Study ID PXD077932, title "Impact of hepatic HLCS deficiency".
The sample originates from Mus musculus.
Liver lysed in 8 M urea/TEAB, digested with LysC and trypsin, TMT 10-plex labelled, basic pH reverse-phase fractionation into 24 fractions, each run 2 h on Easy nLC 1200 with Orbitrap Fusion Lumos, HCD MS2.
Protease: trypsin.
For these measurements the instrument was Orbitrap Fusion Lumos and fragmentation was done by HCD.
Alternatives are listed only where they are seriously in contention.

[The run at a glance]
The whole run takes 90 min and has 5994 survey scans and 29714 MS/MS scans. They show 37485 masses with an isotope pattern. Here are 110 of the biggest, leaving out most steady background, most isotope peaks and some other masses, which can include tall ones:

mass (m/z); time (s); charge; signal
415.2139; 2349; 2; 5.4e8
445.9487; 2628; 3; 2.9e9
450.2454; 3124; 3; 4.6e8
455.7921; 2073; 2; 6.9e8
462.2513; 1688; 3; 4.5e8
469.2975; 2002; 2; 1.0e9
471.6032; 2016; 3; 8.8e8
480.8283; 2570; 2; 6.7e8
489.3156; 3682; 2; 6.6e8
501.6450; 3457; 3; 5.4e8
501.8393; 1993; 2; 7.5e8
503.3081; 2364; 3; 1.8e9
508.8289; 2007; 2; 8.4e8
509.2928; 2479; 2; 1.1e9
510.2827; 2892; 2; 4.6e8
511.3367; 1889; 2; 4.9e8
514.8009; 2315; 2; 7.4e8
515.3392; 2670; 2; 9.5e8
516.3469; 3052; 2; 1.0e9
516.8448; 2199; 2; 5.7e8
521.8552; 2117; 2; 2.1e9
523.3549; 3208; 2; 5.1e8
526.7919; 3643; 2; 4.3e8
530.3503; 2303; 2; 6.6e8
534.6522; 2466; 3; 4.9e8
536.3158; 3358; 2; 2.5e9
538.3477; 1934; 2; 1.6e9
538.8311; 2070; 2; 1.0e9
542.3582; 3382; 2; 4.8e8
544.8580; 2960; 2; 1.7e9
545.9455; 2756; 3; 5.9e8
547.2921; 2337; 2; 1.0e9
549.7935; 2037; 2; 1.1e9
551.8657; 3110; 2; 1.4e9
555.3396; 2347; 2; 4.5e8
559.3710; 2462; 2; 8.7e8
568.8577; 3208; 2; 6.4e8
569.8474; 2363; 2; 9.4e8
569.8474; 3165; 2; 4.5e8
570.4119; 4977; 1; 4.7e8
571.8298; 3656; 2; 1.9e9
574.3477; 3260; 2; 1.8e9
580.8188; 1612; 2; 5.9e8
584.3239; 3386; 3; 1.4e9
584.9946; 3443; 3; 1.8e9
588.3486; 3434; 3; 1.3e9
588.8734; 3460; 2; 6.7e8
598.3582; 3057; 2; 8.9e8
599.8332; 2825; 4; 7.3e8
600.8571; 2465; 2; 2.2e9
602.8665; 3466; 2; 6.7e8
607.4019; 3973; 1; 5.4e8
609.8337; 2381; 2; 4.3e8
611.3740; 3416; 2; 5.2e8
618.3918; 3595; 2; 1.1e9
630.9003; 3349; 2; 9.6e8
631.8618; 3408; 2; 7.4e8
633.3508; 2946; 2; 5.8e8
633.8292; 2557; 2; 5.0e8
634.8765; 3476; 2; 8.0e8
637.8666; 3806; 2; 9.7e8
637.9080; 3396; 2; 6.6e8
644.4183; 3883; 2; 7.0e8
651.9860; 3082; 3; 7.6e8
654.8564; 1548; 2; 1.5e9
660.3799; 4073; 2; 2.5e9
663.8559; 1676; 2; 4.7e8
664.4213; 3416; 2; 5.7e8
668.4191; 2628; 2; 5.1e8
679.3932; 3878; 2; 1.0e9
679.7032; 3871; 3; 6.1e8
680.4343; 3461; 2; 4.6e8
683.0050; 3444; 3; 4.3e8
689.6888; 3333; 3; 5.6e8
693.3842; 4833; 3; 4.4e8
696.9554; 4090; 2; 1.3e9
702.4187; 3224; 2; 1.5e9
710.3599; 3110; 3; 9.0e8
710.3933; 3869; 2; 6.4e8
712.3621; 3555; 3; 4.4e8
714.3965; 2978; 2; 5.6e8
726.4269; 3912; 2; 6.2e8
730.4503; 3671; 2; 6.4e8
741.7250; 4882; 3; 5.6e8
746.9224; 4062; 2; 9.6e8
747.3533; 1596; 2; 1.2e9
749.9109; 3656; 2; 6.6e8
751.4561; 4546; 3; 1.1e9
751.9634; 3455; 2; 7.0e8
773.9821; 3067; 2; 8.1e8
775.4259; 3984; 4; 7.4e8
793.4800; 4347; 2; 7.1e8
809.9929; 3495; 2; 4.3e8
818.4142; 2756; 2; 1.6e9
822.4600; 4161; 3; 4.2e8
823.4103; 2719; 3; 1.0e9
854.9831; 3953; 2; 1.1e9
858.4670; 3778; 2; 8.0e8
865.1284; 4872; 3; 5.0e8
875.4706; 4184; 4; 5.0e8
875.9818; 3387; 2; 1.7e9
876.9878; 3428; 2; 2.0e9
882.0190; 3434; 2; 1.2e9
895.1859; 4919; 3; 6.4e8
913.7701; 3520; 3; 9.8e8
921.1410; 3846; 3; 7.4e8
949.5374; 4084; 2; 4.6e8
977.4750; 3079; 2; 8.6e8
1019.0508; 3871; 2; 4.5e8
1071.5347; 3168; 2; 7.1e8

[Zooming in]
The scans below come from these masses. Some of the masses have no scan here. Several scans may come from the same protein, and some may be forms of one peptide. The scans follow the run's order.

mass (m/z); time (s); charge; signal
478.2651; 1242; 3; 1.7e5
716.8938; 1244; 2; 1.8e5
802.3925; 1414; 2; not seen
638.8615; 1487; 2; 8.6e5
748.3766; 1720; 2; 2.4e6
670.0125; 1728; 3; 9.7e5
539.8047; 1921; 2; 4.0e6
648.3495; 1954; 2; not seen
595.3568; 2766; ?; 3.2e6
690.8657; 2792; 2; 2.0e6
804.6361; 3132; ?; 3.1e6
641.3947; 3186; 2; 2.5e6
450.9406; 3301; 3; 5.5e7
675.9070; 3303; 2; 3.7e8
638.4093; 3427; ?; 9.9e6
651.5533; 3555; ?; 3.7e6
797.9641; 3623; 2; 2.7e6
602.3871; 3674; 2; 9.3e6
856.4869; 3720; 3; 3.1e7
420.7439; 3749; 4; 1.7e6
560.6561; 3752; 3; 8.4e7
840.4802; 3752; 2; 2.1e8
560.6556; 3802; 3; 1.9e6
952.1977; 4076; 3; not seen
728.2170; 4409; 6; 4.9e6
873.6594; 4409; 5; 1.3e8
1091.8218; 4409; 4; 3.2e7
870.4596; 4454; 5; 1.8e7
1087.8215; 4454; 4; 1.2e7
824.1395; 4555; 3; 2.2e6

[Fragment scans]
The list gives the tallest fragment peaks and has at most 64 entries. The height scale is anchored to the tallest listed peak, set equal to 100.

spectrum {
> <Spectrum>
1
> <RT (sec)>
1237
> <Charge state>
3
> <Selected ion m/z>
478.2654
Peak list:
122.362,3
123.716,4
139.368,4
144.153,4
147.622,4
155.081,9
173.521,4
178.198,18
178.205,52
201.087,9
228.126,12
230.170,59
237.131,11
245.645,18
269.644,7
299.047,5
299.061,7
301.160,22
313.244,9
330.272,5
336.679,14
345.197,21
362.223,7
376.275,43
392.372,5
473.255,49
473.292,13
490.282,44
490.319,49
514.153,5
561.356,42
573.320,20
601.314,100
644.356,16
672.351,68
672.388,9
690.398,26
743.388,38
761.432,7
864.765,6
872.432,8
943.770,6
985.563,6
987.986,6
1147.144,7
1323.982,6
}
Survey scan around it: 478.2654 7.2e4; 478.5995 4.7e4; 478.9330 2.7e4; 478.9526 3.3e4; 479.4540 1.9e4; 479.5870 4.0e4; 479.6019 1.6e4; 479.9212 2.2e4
Candidate: [+229.1629]-DQQAAEANK[+229.1629]
Probability: 99%
Peak labels: 601.31 = b3, 672.35 = b4, 230.17 = intact tag, 490.32 = y2, 473.26 = b2, 376.28 = y1, 561.36 = y3, 743.39 = b5, 690.40 = y4, 345.20 = b1, 573.32 = a3, 644.36 = a4, 473.29 = y2-NH3, 201.09 = internal AE, 672.39 = y4-H2O, 872.43 = b6, 761.43 = y5

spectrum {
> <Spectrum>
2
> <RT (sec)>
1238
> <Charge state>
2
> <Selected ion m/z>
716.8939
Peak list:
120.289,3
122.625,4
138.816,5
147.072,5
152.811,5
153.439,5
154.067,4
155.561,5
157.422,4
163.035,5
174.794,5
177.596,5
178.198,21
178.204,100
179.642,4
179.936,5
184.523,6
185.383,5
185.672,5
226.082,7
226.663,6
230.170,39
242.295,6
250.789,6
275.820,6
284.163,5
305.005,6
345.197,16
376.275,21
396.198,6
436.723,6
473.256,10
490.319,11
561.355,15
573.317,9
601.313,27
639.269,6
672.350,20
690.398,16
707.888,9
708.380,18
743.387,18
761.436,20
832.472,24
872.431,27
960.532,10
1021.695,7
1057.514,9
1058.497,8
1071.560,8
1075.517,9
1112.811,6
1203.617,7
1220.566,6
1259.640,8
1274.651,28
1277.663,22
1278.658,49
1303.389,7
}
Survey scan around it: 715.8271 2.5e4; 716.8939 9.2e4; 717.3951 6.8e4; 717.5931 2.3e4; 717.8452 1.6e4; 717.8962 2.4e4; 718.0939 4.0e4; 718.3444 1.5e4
The same neutral mass as scan 1, in a different charge state and at about the same time. Shared peaks include scan 1's b4, b5, b6, y1, y2, y3, y4 and y5.
Candidate: [+229.1629]-DQQAAEANK[+229.1629]
Probability: 99%
Peak labels: 230.17 = intact tag, 872.43 = b6, 601.31 = b3, 832.47 = y6, 376.28 = y1, 672.35 = b4, 761.44 = y5, 708.38 = parent-NH3^2, 743.39 = b5, 345.20 = b1, 690.40 = y4, 561.36 = y3, 490.32 = y2, 473.26 = b2, 960.53 = y7, 707.89 = parent-H2O^2, 573.32 = a3, 1057.51 = b8, 1071.56 = y8-NH3

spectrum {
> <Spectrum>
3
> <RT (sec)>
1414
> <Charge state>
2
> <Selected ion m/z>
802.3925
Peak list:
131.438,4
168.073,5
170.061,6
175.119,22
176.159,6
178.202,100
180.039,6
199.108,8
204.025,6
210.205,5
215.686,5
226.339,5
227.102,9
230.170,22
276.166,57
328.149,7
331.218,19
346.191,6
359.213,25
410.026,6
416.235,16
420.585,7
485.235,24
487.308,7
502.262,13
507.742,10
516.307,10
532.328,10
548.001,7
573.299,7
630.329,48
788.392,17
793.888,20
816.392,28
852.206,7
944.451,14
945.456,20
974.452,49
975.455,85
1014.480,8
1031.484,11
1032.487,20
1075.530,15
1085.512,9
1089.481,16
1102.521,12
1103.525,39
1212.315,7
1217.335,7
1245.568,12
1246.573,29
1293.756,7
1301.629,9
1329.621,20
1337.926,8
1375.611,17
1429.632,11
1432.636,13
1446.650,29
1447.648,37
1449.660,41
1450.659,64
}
Candidate: [+229.1629]-EGVDGEQSAPETR
Probability: 99%
Peak labels: 276.17 = y2, 974.45 = y9, 630.33 = b4, 816.39 = b6, 359.21 = b1, 485.24 = y4-NH3, 175.12 = y1, 230.17 = intact tag, 331.22 = a1, 788.39 = y7, 1089.48 = y10, 416.24 = b2, 944.45 = b7, 502.26 = y4, 1245.57 = y12, 1102.52 = b9, 1031.48 = b8, 328.15 = internal PET, 573.30 = y5, 487.31 = a3

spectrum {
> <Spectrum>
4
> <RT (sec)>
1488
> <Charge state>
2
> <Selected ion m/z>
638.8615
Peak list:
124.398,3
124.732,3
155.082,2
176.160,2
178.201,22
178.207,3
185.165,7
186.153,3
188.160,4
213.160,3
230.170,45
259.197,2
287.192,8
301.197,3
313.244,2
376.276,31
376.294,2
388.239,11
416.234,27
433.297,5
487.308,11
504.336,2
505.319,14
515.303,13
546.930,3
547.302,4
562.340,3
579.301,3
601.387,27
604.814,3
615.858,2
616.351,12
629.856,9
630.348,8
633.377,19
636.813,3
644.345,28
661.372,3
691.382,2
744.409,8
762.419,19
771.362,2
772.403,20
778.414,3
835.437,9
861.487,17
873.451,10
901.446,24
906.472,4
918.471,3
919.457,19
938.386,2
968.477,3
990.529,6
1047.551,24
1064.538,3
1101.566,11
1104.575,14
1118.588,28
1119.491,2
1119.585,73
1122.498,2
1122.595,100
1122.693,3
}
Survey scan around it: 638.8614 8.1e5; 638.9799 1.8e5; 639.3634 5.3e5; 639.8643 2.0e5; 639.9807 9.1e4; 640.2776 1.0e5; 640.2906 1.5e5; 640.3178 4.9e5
Candidate: [+229.1629]-GEVEQEK[+229.1629]
Probability: 99%
Peak labels: 230.17 = intact tag, 376.28 = y1, 644.35 = b4, 416.23 = b2, 901.45 = b6, 772.40 = b5, 633.38 = y3, 762.42 = y4, 861.49 = y5, 505.32 = y2, 515.30 = b3, 616.35 = y3-NH3, 388.24 = a2, 487.31 = a3, 873.45 = a6, 629.86 = parent-H2O^2, 744.41 = y4-H2O, 630.35 = parent-NH3^2, 287.19 = b1, 990.53 = y6, 259.20 = a1

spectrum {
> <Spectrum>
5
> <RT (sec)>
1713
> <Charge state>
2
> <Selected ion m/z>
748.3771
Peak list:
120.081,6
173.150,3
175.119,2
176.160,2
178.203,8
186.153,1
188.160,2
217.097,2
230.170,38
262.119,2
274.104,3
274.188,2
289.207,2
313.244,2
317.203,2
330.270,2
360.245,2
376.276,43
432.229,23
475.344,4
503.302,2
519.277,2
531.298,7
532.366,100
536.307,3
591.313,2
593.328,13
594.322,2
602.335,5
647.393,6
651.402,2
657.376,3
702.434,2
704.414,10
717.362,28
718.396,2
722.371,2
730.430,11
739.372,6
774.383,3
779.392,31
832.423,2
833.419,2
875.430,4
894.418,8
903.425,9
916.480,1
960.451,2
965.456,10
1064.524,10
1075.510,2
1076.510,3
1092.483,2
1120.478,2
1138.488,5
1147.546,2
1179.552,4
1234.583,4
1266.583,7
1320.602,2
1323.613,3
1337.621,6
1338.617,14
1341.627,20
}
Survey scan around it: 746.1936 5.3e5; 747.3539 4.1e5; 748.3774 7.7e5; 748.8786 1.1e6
Candidate: [+229.1629]-SDVADGEGC[+57.0215]K[+229.1629]
Probability: 99%
Peak labels: 376.28 = y1, 230.17 = intact tag, 779.39 = y5, 717.36 = b5, 432.23 = b2, 593.33 = y3, 965.46 = y7, 1064.52 = y8, 903.43 = b7, 894.42 = y6, 531.30 = b3, 739.37 = parent-H2O^2, 602.34 = b4, 1179.55 = y9, 875.43 = a7, 774.38 = b6, 536.31 = y2, 1092.48 = a9, 317.20 = b1, 1120.48 = b9, 519.28 = y2-NH3, 503.30 = a3, 722.37 = y4, 960.45 = b8, 289.21 = a1

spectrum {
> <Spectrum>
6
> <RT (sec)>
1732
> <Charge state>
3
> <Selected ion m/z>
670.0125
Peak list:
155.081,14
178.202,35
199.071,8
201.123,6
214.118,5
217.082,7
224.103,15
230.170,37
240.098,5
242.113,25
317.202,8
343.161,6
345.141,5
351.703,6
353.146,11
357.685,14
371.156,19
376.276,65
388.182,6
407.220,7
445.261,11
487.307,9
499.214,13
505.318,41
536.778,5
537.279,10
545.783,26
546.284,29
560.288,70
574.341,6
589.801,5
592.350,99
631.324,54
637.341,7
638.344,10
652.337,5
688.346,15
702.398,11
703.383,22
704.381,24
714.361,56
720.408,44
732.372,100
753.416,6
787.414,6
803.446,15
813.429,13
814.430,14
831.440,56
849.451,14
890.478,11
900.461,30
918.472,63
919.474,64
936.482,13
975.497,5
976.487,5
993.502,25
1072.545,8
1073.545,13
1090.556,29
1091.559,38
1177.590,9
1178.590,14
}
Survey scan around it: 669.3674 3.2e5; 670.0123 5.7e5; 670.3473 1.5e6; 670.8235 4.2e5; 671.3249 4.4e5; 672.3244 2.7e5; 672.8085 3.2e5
Candidate: [+229.1629]-SQDATVSPGSEQSEK[+229.1629]
Probability: 99%
Peak labels: 732.37 = b5, 592.35 = y3, 560.29 = b3, 376.28 = y1, 919.47 = b7 13C, 918.47 = b7, 831.44 = b6, 714.36 = b5-H2O, 631.32 = b4, 720.41 = y4, 505.32 = y2, 1091.56 = y8 13C, 230.17 = intact tag, 900.46 = b7-H2O, 1090.56 = y8, 546.28 = y8^2 13C, 545.78 = y8^2, 242.11 = internal SPG, 993.50 = y7, 704.38 = a5, 703.38 = y4-NH3, 371.16 = internal PGSE, 803.45 = a6, 224.10 = internal SPG-H2O, 155.08 = internal PG, 849.45 = y5, 499.21 = internal PGSEQ, 936.48 = y6, 813.43 = b6-H2O, 702.40 = y4-H2O, 890.48 = a7, 445.26 = b2, 487.31 = y2-H2O, 1177.59 = y9, 317.20 = b1, 199.07 = internal SE-H2O, 1072.55 = b9, 217.08 = internal SE, 201.12 = internal TV, 351.70 = y4-H2O^2, 574.34 = y3-H2O, 536.78 = y8-H2O^2, 345.14 = internal SEQ, 975.50 = y7-H2O

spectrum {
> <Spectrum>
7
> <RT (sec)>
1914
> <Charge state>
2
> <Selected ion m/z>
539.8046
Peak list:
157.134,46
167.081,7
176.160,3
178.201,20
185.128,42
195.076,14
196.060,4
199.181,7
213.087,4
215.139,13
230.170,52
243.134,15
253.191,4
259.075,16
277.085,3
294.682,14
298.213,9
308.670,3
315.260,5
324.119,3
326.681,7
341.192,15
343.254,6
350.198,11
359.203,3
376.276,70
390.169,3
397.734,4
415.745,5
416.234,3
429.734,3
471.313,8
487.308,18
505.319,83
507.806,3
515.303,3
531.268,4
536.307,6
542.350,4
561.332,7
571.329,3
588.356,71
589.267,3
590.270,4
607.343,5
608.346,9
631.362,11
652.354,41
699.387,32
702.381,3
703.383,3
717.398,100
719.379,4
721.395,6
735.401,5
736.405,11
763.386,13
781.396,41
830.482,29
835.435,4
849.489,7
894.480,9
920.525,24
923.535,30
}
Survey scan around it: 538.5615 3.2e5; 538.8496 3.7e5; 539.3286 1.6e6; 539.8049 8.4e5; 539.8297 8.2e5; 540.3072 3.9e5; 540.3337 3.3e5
Candidate: ALIEM[+15.9949]EK[+229.1629]
Probability: 99%
Peak labels: 717.40 = y4-CH4SO, 505.32 = y2, 588.36 = y3-CH4SO, 376.28 = y1, 230.17 = intact tag, 157.13 = a2, 185.13 = b2, 781.40 = y4, 652.35 = y3, 830.48 = y5-CH4SO, 487.31 = y2-H2O, 763.39 = y4-H2O, 298.21 = b3, 894.48 = y5, 390.17 = internal IEM[+15.9949], 507.81 = parent-CH4SO^2

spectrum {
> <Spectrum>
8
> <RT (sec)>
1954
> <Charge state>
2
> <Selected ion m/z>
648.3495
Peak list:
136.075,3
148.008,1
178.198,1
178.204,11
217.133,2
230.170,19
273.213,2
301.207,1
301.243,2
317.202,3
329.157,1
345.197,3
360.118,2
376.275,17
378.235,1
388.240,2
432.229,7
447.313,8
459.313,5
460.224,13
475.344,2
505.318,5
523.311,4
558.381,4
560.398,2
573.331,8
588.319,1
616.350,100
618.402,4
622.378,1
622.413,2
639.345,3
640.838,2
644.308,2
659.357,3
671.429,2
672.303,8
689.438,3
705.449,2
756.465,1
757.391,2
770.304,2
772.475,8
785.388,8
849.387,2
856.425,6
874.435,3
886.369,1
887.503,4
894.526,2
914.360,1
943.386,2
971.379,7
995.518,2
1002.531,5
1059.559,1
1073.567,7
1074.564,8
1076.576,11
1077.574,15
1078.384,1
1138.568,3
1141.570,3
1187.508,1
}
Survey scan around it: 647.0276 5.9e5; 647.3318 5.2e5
Candidate: [+229.1629]-DDM[+15.9949]EIAK[+229.1629]
Probability: 99%
Peak labels: 616.35 = parent-CH4SO^2, 230.17 = intact tag, 376.28 = y1, 460.22 = b2, 672.30 = b4-CH4SO, 785.39 = b5-CH4SO, 772.48 = y5-CH4SO, 447.31 = y2, 432.23 = a2, 856.43 = b6-CH4SO, 887.50 = y6-CH4SO, 345.20 = b1, 639.35 = parent-H2O^2, 317.20 = a1, 689.44 = y4, 560.40 = y3, 671.43 = y4-H2O, 849.39 = b5

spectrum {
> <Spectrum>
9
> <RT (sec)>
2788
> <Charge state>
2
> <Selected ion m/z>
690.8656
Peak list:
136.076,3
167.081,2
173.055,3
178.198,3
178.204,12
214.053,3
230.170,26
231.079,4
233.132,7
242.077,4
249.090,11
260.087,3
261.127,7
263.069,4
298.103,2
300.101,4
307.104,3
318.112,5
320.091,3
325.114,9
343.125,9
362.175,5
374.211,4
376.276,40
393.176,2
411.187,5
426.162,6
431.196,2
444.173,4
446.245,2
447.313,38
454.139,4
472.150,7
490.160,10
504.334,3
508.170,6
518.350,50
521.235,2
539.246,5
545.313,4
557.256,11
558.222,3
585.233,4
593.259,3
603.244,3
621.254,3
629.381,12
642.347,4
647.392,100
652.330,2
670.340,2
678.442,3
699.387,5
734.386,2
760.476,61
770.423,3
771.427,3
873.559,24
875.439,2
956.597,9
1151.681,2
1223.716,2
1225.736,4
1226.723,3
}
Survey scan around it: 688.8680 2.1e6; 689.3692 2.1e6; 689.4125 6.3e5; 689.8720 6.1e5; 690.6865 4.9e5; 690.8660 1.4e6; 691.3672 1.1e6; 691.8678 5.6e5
Candidate: DGSTM[+15.9949]LIEAAK[+229.1629]
Probability: 99%
Peak labels: 647.39 = y4, 760.48 = y5, 518.35 = y3, 376.28 = y1, 447.31 = y2, 230.17 = intact tag, 873.56 = y6, 629.38 = y4-H2O, 557.26 = b6-CH4SO, 249.09 = internal TM[+15.9949], 490.16 = b5-H2O, 956.60 = y7-CH4SO, 343.13 = b4-H2O, 233.13 = internal M[+15.9949]L-CO, 261.13 = internal M[+15.9949]L, 508.17 = b5, 362.18 = internal TM[+15.9949]L, 444.17 = b5-CH4SO, 242.08 = b3-H2O, 231.08 = internal TM[+15.9949]-H2O, 374.21 = internal M[+15.9949]LI, 603.24 = b6-H2O, 621.25 = b6, 173.06 = b2, 593.26 = a6, 260.09 = b3, 670.34 = b7-CH4SO

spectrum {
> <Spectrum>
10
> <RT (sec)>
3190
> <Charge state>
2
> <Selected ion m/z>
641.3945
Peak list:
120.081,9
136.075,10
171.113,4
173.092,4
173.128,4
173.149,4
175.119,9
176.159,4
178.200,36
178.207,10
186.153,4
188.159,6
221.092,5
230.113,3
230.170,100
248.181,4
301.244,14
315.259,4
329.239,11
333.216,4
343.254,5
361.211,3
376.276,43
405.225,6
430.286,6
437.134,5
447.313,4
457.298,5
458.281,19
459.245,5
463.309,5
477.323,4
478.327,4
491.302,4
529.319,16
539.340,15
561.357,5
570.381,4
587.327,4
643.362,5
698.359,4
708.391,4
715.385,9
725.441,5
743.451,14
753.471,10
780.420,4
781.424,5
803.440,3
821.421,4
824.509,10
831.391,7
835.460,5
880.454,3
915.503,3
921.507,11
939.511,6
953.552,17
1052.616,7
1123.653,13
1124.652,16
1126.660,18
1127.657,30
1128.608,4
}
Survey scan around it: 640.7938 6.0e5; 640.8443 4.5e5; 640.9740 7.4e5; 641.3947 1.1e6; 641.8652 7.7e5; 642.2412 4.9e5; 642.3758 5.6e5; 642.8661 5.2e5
Candidate: [+229.1629]-VEALTYK[+229.1629]
Probability: 95%
Peak labels: 230.17 = intact tag, 376.28 = y1, 458.28 = b2, 953.55 = y6, 529.32 = b3, 539.34 = y2, 743.45 = b5, 301.24 = a1, 329.24 = b1, 136.08 = Imm-Y, 753.47 = y4, 824.51 = y5, 430.29 = a2, 725.44 = b5-H2O

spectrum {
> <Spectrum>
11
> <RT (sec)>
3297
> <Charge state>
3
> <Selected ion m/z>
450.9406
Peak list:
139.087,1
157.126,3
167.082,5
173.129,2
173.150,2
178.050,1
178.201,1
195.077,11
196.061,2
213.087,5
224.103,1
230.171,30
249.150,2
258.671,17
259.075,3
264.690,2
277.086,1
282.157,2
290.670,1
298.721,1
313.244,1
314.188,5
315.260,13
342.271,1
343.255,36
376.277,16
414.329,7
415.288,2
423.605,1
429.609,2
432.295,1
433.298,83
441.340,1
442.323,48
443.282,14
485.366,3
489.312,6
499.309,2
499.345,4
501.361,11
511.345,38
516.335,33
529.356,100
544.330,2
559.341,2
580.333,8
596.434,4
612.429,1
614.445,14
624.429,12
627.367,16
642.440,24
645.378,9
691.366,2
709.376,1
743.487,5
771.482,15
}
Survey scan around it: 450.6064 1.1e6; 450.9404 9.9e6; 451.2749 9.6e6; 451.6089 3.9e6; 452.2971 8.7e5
Candidate: [+229.1629]-LVSLEM[+15.9949]GK[+229.1629]
Probability: 99%
Peak labels: 529.36 = b3, 433.30 = y2, 442.32 = b2, 511.35 = b3-H2O, 343.26 = b1, 516.34 = y3-CH4SO, 230.17 = intact tag, 642.44 = b4, 258.67 = y3-CH4SO^2, 376.28 = y1, 771.48 = b5, 614.45 = a4, 315.26 = a1, 624.43 = b4-H2O, 501.36 = a3, 645.38 = y4-CH4SO, 580.33 = y3, 414.33 = a2, 743.49 = a5, 259.08 = internal EM[+15.9949]-H2O, 282.16 = y3-NH3^2, 415.29 = y2-H2O, 429.61 = parent-CH4SO^3, 691.37 = y4-H2O, 709.38 = y4, 277.09 = internal EM[+15.9949], 290.67 = y3^2

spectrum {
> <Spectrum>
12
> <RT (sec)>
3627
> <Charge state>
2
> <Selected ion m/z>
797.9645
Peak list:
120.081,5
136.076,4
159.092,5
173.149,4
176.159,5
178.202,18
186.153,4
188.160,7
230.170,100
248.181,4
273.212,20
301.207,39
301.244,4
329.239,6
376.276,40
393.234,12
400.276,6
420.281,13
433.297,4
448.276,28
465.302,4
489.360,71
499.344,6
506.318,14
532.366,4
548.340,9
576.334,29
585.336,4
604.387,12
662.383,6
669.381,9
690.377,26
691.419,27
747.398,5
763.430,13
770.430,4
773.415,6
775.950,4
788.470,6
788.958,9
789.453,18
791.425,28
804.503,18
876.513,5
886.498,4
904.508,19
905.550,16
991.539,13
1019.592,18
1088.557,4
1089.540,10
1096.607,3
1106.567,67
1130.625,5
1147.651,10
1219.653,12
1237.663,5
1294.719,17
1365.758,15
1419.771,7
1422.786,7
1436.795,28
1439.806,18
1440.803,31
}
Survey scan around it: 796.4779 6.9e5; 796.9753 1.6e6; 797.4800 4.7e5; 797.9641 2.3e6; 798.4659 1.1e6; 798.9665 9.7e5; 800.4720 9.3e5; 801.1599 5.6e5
Candidate: [+229.1629]-AFQNTLSDLK[+229.1629]
Probability: 99%
Peak labels: 230.17 = intact tag, 489.36 = y2, 1106.57 = b8, 376.28 = y1, 301.21 = b1, 576.33 = b3, 448.28 = b2, 791.43 = b5, 691.42 = y4, 690.38 = b4, 273.21 = a1, 904.51 = b6, 1019.59 = y7, 789.45 = parent-NH3^2, 804.50 = y5, 1294.72 = y9, 905.55 = y6, 420.28 = a2, 763.43 = a5, 991.54 = b7, 604.39 = y3, 1219.65 = b9, 1089.54 = b8-NH3, 1147.65 = y8, 788.96 = parent-H2O^2, 548.34 = a3, 773.42 = b5-H2O, 662.38 = a4, 1130.63 = y8-NH3, 120.08 = Imm-F, 876.51 = a6, 1088.56 = b8-H2O, 886.50 = b6-H2O

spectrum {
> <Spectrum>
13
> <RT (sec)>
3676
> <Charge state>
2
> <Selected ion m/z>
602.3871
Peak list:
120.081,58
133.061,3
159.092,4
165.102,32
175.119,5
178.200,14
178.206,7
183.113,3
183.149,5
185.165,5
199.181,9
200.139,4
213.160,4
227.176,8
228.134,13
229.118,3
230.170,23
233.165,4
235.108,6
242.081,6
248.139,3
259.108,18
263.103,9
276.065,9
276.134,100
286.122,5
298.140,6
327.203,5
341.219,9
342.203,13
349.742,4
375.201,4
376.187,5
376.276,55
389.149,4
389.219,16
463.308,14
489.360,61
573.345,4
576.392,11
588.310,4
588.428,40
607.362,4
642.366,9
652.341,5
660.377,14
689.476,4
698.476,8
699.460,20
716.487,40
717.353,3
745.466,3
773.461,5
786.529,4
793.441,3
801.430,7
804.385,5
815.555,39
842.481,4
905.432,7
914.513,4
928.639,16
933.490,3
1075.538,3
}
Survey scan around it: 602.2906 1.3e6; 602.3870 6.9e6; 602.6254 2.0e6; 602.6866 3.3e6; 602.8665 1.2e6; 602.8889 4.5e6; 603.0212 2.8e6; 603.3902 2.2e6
Candidate: FQIVQVLK[+229.1629]
Probability: 99%
Peak labels: 276.13 = b2, 489.36 = y2, 120.08 = Imm-F, 376.28 = y1, 588.43 = y3, 716.49 = y4, 815.56 = y5, 230.17 = intact tag, 699.46 = y4-NH3, 259.11 = b2-NH3, 389.22 = b3, 928.64 = y6, 228.13 = internal VQ, 341.22 = internal QIV, 698.48 = y4-H2O, 185.17 = internal IV-CO, 327.20 = internal VQV, 213.16 = internal IV, 200.14 = internal VQ-CO, 248.14 = a2

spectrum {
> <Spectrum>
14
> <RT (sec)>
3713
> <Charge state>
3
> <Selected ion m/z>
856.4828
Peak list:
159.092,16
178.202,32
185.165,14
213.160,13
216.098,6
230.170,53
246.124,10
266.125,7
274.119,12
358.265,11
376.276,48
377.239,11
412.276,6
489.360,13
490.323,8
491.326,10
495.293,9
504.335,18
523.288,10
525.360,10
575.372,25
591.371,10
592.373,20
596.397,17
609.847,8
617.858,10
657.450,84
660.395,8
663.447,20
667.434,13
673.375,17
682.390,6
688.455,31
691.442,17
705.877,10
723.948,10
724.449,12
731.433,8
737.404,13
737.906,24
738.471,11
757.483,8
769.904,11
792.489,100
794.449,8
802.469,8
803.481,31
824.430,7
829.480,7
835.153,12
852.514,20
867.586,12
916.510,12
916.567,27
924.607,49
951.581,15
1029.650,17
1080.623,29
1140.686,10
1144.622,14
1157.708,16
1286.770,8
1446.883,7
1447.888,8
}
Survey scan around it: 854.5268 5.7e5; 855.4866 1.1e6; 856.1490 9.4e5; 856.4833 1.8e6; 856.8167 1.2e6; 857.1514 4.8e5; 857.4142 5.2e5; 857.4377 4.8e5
Candidate: [+229.1629]-M[+15.9949]VLAAAGGVEHQ[+0.9840]QLLDLAQK[+229.1629]
Probability: 95%
Peak labels: 230.17 = intact tag, 376.28 = y1, 688.46 = y4, 803.48 = y5, 1080.62 = b10-CH4SO, 916.57 = y6, 575.37 = y3, 852.51 = b8-CH4SO, 504.34 = y2, 1029.65 = y7, 596.40 = b4-CH4SO, 1157.71 = y8, 951.58 = b9-CH4SO, 1144.62 = b10, 667.43 = b5-CH4SO, 916.51 = b8, 835.15 = parent-CH4SO^3, 358.27 = y1-H2O, 738.47 = b6-CH4SO, 525.36 = b3-CH4SO, 1140.69 = y8-NH3, 731.43 = b5, 802.47 = b6, 660.40 = b4, 412.28 = b2-CH4SO

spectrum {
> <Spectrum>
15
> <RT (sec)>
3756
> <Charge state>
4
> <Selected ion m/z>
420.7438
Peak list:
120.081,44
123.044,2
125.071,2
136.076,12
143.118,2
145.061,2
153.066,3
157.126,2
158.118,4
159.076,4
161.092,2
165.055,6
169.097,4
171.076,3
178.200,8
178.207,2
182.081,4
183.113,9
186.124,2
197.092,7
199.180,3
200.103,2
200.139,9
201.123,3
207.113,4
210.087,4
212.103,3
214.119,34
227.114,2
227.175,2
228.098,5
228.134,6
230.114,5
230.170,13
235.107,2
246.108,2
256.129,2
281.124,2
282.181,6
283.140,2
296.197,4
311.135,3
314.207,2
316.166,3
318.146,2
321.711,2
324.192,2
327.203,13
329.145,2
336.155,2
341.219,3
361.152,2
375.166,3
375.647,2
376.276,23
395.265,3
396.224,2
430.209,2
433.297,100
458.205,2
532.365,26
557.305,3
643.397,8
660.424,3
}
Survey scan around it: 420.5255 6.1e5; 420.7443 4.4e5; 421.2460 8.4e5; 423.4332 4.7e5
Candidate: VNLLSFTGSTQVGK[+229.1629]
Probability: 90%
Peak labels: 433.30 = y2, 120.08 = Imm-F, 214.12 = b2, 532.37 = y3, 376.28 = y1, 230.17 = intact tag, 327.20 = b3, 200.14 = internal NL-CO, 183.11 = internal LS-H2O, 643.40 = y4-NH3, 197.09 = b2-NH3, 228.13 = internal NL, 228.10 = internal TGS-H2O, 230.11 = internal TQ, 207.11 = internal SF-CO, 296.20 = internal LLS-H2O, 159.08 = internal TG, 199.18 = internal LL-CO, 341.22 = internal NLL, 660.42 = y4, 212.10 = internal TQ-H2O, 201.12 = internal LS, 186.12 = a2, 246.11 = internal TGS, 314.21 = internal LLS, 235.11 = internal SF, 227.18 = internal LL, 145.06 = internal GS, 318.15 = internal SFT-H2O, 336.16 = internal SFT

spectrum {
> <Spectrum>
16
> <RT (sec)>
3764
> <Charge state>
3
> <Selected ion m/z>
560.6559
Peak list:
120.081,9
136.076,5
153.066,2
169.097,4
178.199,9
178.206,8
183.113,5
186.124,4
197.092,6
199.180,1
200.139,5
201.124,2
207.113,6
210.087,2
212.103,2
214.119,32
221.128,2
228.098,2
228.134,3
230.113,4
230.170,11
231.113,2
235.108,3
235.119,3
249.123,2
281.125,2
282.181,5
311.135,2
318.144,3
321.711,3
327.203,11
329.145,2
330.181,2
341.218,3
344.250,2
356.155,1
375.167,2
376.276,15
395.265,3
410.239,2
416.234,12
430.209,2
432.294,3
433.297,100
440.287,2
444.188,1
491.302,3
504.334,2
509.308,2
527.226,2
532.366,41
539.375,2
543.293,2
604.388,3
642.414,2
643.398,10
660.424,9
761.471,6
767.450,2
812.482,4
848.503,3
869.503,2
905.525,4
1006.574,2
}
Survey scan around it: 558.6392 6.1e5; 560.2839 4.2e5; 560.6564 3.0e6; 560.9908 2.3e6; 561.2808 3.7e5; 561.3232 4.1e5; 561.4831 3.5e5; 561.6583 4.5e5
The same neutral mass as scan 15, in a different charge state and at about the same time. The peaks in common include scan 15's b2, b3, y1, y2, y3 and y4.
Candidate: VNLLSFTGSTQVGK[+229.1629]
Probability: 99%
Peak labels: 433.30 = y2, 532.37 = y3, 214.12 = b2, 376.28 = y1, 327.20 = b3, 230.17 = intact tag, 643.40 = y4-NH3, 660.42 = y4, 120.08 = Imm-F, 197.09 = b2-NH3, 761.47 = y5, 207.11 = internal SF-CO, 183.11 = internal LS-H2O, 200.14 = internal NL-CO, 230.11 = internal TQ, 905.53 = y7, 186.12 = a2, 228.13 = internal NL, 235.11 = internal SF, 341.22 = internal NLL, 848.50 = y6, 249.12 = internal FT, 1006.57 = y8, 642.41 = y4-H2O, 201.12 = internal LS, 212.10 = internal TQ-H2O, 221.13 = internal FT-CO, 231.11 = internal FT-H2O, 509.31 = b5-H2O, 440.29 = b4

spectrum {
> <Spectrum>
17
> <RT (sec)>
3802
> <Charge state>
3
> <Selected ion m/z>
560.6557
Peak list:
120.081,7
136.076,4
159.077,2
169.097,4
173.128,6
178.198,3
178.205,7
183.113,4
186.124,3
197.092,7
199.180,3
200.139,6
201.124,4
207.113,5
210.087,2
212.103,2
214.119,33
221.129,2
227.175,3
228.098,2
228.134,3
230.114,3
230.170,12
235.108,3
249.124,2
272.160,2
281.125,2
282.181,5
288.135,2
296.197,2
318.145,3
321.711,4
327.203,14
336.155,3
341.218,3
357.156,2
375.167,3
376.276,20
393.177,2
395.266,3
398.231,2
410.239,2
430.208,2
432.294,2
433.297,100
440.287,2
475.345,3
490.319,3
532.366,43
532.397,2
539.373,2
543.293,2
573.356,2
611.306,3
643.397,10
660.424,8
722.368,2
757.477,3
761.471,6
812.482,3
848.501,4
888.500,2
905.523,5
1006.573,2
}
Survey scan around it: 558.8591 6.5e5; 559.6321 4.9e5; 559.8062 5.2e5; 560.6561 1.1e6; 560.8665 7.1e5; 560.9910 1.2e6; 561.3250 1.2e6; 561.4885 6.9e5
Same precursor as scan 16. Recurring here: scan 16's y1, y2, y3, y4, y5, y6, y7 and y8.
Candidate: VNLLSFTGSTQVGK[+229.1629]
Probability: 99%
Peak labels: 433.30 = y2, 532.37 = y3, 214.12 = b2, 376.28 = y1, 327.20 = b3, 230.17 = intact tag, 643.40 = y4-NH3, 660.42 = y4, 120.08 = Imm-F, 197.09 = b2-NH3, 173.13 = internal LS-CO, 200.14 = internal NL-CO, 761.47 = y5, 207.11 = internal SF-CO, 905.52 = y7, 183.11 = internal LS-H2O, 201.12 = internal LS, 848.50 = y6, 228.13 = internal NL, 199.18 = internal LL-CO, 341.22 = internal NLL, 227.18 = internal LL, 235.11 = internal SF, 336.16 = internal SFT, 230.11 = internal TQ, 318.15 = internal SFT-H2O, 186.12 = a2, 249.12 = internal FT, 212.10 = internal TQ-H2O, 221.13 = internal FT-CO, 888.50 = y7-NH3, 159.08 = internal TG, 1006.57 = y8, 440.29 = b4, 393.18 = internal SFTG

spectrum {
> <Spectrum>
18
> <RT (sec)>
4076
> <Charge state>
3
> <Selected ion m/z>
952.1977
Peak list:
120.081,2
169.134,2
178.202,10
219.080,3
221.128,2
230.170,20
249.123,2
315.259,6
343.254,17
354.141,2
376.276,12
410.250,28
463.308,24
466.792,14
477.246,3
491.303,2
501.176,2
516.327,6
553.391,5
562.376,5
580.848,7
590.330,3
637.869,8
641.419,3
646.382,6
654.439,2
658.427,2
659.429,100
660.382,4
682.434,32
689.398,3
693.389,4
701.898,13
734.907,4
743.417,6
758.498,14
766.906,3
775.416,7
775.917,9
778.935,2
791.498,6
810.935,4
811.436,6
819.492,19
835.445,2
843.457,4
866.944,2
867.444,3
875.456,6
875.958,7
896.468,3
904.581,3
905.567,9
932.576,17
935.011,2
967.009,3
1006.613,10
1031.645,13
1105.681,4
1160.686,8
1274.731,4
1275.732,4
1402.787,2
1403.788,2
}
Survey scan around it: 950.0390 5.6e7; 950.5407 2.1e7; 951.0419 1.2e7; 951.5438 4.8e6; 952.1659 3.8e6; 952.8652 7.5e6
Candidate: [+229.1629]-LPLEHLVENQM[+15.9949]AEVTFVPVSK[+229.1629]
Probability: 99%
Peak labels: 659.43 = y4, 682.43 = b4, 410.25 = b5^2, 463.31 = y2, 230.17 = intact tag, 819.49 = b5, 932.58 = b6, 343.25 = b1, 758.50 = y5, 466.79 = b6^2, 701.90 = b10^2, 1031.65 = b7, 376.28 = y1, 1006.61 = y7, 775.92 = b11^2 13C, 905.57 = y6, 637.87 = b9^2, 1160.69 = b8, 580.85 = b8^2, 875.96 = b13^2 13C, 775.42 = b11^2, 516.33 = b7^2, 315.26 = a1, 875.46 = b13^2, 811.44 = b12^2 13C, 791.50 = a5, 553.39 = b3, 562.38 = y3, 810.94 = b12^2, 1105.68 = y8, 1275.73 = b9 13C, 693.39 = b10-NH3^2, 1274.73 = b9, 904.58 = a6, 766.91 = b11-NH3^2, 477.25 = internal PLEH, 590.33 = internal PLEHL, 867.44 = b13-NH3^2 13C, 219.08 = internal M[+15.9949]A, 641.42 = y4-H2O, 689.40 = internal PLEHLV, 967.01 = b15-NH3^2, 120.08 = Imm-F, 654.44 = a4, 221.13 = internal TF-CO, 866.94 = b13-NH3^2, 1403.79 = b10 13C, 249.12 = internal TF, 1402.79 = b10

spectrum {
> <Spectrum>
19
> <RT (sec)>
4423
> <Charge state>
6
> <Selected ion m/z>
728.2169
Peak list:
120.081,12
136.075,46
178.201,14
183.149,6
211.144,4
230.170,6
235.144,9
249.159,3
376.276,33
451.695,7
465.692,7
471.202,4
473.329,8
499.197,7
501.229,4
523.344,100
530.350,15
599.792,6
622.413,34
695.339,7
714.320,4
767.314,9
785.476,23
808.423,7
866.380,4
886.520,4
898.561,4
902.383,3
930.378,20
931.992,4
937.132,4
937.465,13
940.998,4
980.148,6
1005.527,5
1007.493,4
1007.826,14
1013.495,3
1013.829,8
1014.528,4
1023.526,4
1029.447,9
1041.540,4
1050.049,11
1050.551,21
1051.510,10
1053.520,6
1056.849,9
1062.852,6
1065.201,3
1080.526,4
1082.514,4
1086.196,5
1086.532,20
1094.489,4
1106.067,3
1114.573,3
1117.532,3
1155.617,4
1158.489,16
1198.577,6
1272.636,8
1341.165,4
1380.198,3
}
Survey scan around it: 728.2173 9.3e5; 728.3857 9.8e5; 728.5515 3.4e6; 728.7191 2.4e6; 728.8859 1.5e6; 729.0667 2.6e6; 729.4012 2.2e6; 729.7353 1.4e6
Candidate: VM[+15.9949]DHPGNYVEPTIVTGLAHDAPIVHQETFAPILYVFK[+229.1629]
Probability: 85%
Peak labels: 523.34 = y2, 136.08 = Imm-Y, 622.41 = y3, 376.28 = y1, 785.48 = y4, 930.38 = b8, 1158.49 = b10, 120.08 = Imm-F, 1029.45 = b9, 767.31 = b7, 1013.83 = b28^3 13C, 465.69 = b8^2, 499.20 = b4, 230.17 = intact tag, 183.15 = internal PI-CO, 1086.20 = b30^3, 471.20 = a4, 898.56 = y5, 1094.49 = b10-CH4SO, 211.14 = internal PI, 866.38 = b8-CH4SO, 1013.50 = b28^3, 1117.53 = b21^2, 902.38 = a8

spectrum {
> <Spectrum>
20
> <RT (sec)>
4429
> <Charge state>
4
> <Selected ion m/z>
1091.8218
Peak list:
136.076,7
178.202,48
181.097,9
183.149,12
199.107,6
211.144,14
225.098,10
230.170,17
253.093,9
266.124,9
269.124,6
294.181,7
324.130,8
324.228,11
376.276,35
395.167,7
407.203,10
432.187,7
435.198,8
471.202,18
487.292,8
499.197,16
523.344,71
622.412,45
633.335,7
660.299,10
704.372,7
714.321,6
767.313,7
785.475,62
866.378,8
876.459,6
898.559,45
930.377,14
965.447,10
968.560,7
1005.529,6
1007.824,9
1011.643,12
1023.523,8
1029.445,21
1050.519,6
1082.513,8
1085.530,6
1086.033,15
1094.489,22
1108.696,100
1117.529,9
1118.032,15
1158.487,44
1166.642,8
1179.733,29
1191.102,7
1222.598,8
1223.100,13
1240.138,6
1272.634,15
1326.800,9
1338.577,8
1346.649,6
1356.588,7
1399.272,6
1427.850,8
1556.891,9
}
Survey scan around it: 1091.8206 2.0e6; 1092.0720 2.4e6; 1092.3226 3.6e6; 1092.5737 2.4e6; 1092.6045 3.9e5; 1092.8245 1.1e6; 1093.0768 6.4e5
The same neutral mass as scan 19, in a different charge state and at about the same time. The peaks in common include scan 19's b9, b10, b21^2, y1, y2, y3, y4 and y5.
Candidate: VM[+15.9949]DHPGNYVEPTIVTGLAHDAPIVHQETFAPILYVFK[+229.1629]
Probability: 95%
Peak labels: 1108.70 = y7, 523.34 = y2, 785.48 = y4, 622.41 = y3, 898.56 = y5, 1158.49 = b10, 376.28 = y1, 1179.73 = y8, 1094.49 = b10-CH4SO, 1029.45 = b9, 471.20 = a4, 230.17 = intact tag, 499.20 = b4, 1118.03 = b21^2 13C, 211.14 = internal PI, 930.38 = b8, 1223.10 = b23^2 13C, 1011.64 = y6, 183.15 = internal PI-CO, 324.23 = internal PIL, 965.45 = b9-CH4SO, 225.10 = internal DH-CO, 660.30 = internal PGNYVE, 181.10 = internal PT-H2O, 1326.80 = y9, 266.12 = internal HQ, 1117.53 = b21^2, 253.09 = internal DH, 1556.89 = y11, 435.20 = b4-CH4SO, 1338.58 = b12-H2O, 866.38 = b8-CH4SO, 1427.85 = y10, 324.13 = internal AHD, 1222.60 = b23^2, 487.29 = internal PILY, 767.31 = b7, 136.08 = Imm-Y, 395.17 = internal HQE, 704.37 = internal PIVHQE, 1356.59 = b12, 432.19 = internal PGNY, 269.12 = internal PGN, 199.11 = internal PT

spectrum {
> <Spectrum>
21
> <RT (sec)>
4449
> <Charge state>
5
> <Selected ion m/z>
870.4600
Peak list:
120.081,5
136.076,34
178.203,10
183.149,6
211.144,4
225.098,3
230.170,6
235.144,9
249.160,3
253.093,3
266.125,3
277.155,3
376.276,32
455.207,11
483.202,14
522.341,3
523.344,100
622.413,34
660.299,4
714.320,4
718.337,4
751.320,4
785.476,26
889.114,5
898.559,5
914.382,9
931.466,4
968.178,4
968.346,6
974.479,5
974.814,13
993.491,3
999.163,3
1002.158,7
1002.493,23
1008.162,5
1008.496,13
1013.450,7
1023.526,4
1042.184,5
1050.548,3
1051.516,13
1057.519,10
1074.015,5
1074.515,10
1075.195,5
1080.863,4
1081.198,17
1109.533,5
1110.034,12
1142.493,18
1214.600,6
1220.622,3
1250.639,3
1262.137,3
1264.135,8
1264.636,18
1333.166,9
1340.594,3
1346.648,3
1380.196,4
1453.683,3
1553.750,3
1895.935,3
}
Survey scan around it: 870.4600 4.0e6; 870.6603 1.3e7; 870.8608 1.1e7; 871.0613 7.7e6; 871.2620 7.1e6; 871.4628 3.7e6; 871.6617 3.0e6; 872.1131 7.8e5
Against scan 19, the neutral mass is about 15.99 Da lighter. Shared peaks include that scan's y1, y2, y3, y4 and y5. Moved by the same mass: that scan's b4 to 483.20, b7 to 751.32, b8 to 914.38, b9 to 1013.45, b10 to 1142.49.
Candidate: VMDHPGNYVEPTIVTGLAHDAPIVHQETFAPILYVFK[+229.1629]
Probability: 99%
Peak labels: 523.34 = y2, 622.41 = y3, 136.08 = Imm-Y, 376.28 = y1, 785.48 = y4, 1142.49 = b10, 1264.64 = b24^2 13C, 483.20 = b4, 974.81 = b27^3 13C, 1008.50 = b28^3 13C, 1110.03 = b21^2 13C, 455.21 = a4, 1074.52 = b20^2 13C, 914.38 = b8, 1264.14 = b24^2, 1013.45 = b9, 230.17 = intact tag, 1214.60 = b23^2, 183.15 = internal PI-CO, 1074.02 = b20^2, 120.08 = Imm-F, 974.48 = b27^3, 1008.16 = b28^3, 1109.53 = b21^2, 898.56 = y5, 931.47 = b26^3, 211.14 = internal PI, 751.32 = b7, 660.30 = internal PGNYVE, 718.34 = b13-H2O^2, 1080.86 = b30^3, 277.16 = internal LY, 1453.68 = b13, 249.16 = internal LY-CO, 1340.59 = b12, 253.09 = internal DH, 266.13 = internal HQ, 225.10 = internal DH-CO

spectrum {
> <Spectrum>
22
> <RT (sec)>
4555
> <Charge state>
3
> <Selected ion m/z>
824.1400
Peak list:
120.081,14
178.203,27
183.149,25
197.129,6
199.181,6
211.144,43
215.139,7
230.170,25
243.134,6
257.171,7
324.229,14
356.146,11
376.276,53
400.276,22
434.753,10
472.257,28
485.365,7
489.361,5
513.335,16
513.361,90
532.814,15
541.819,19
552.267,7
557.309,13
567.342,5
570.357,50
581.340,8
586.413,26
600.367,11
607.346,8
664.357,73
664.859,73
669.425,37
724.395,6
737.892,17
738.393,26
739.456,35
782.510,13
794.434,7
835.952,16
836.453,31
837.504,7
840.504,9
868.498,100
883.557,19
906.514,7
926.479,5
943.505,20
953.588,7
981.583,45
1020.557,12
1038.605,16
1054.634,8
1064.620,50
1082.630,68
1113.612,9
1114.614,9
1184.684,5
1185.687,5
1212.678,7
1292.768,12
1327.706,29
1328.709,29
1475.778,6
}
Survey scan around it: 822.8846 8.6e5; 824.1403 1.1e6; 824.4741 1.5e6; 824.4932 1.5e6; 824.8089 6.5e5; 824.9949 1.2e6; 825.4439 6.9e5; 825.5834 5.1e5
Candidate: [+229.1629]-RVDVEDLGVDFLTIVGHK[+229.1629]
Probability: 99%
Peak labels: 664.86 = b10^2 13C, 664.36 = b10^2, 376.28 = y1, 570.36 = y3, 669.43 = y4, 836.45 = b13-H2O^2 13C, 1327.71 = b10, 1328.71 = b10 13C, 472.26 = b6^2, 738.39 = b11^2 13C, 230.17 = intact tag, 943.51 = b6, 883.56 = y6, 737.89 = b11^2, 835.95 = b13-H2O^2, 513.34 = y2, 120.08 = Imm-F, 782.51 = y5, 557.31 = b8^2, 600.37 = b3, 1114.61 = b8 13C, 1113.61 = b8, 794.43 = b12^2, 257.17 = y2^2, 1212.68 = b9, 1185.69 = a9 13C, 1184.68 = a9, 926.48 = b6-NH3

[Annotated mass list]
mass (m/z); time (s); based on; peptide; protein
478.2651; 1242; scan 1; [+229.1629]-DQQAAEANK[+229.1629]; Ankhd1
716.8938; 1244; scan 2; [+229.1629]-DQQAAEANK[+229.1629]; Ankhd1
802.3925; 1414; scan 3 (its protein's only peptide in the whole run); [+229.1629]-EGVDGEQSAPETR; Sash1 (rests on one peptide)
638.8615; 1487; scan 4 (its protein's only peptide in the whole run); [+229.1629]-GEVEQEK[+229.1629]; Atp2b4 (rests on one peptide)
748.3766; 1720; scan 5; [+229.1629]-SDVADGEGC[+57.0215]K[+229.1629]; Lonp2
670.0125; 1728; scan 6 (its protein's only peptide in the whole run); [+229.1629]-SQDATVSPGSEQSEK[+229.1629]; Zc3hc1 (rests on one peptide)
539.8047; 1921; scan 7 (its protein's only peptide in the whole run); ALIEM[+15.9949]EK[+229.1629]; Nono (rests on one peptide)
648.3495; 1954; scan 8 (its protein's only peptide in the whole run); [+229.1629]-DDM[+15.9949]EIAK[+229.1629]; Naaladl2 (rests on one peptide)
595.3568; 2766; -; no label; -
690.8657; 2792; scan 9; DGSTM[+15.9949]LIEAAK[+229.1629]; Ankhd1
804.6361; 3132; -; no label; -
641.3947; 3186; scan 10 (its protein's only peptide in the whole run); [+229.1629]-VEALTYK[+229.1629]; Snx7 (rests on one peptide)
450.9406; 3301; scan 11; [+229.1629]-LVSLEM[+15.9949]GK[+229.1629]; Aldh7a1
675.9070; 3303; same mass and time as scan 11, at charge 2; [+229.1629]-LVSLEM[+15.9949]GK[+229.1629]; Aldh7a1
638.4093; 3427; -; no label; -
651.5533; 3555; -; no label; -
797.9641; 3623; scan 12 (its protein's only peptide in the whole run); [+229.1629]-AFQNTLSDLK[+229.1629]; Akr1b7 (rests on one peptide)
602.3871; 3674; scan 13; FQIVQVLK[+229.1629]; Lonp2
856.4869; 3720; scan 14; [+229.1629]-M[+15.9949]VLAAAGGVEHQ[+0.9840]QLLDLAQK[+229.1629]; Uqcrc1
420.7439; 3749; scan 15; VNLLSFTGSTQVGK[+229.1629]; Aldh7a1
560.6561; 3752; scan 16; VNLLSFTGSTQVGK[+229.1629]; Aldh7a1
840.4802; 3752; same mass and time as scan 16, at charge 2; VNLLSFTGSTQVGK[+229.1629]; Aldh7a1
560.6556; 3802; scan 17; VNLLSFTGSTQVGK[+229.1629]; Aldh7a1
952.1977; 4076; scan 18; [+229.1629]-LPLEHLVENQM[+15.9949]AEVTFVPVSK[+229.1629]; Scly
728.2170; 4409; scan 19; VM[+15.9949]DHPGNYVEPTIVTGLAHDAPIVHQETFAPILYVFK[+229.1629]; Aldh7a1
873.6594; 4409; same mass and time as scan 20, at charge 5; VM[+15.9949]DHPGNYVEPTIVTGLAHDAPIVHQETFAPILYVFK[+229.1629]; Aldh7a1
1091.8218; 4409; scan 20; VM[+15.9949]DHPGNYVEPTIVTGLAHDAPIVHQETFAPILYVFK[+229.1629]; Aldh7a1
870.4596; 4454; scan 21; VMDHPGNYVEPTIVTGLAHDAPIVHQETFAPILYVFK[+229.1629]; Aldh7a1
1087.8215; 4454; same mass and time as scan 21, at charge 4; VMDHPGNYVEPTIVTGLAHDAPIVHQETFAPILYVFK[+229.1629]; Aldh7a1
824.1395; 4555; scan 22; [+229.1629]-RVDVEDLGVDFLTIVGHK[+229.1629]; Scly

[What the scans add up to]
- Scans 1, 2 and 9: 2 peptides of Ankyrin repeat and KH domain containing 1 (Ankhd1, E9PUR0). These scans cover residues 670-680 and 1421-1429 of its 2548 residues.
- Scans 5 and 13: 2 peptides of Lon protease homolog 2, peroxisomal (Lonp2, Q9DBN5). These scans cover residues 108-115 and 592-601 of its 852 residues.
- Scans 11, 15, 16, 17, 19, 20 and 21: 3 peptides of Alpha-aminoadipic semialdehyde dehydrogenase (Aldh7a1, Q9DBF1). These scans cover residues 131-138, 267-280 and 401-437 of its 539 residues.
- Scans 18 and 22: 2 peptides of Selenocysteine lyase (Scly, Q9JLI6). These scans cover residues 138-158 and 230-247 of its 432 residues.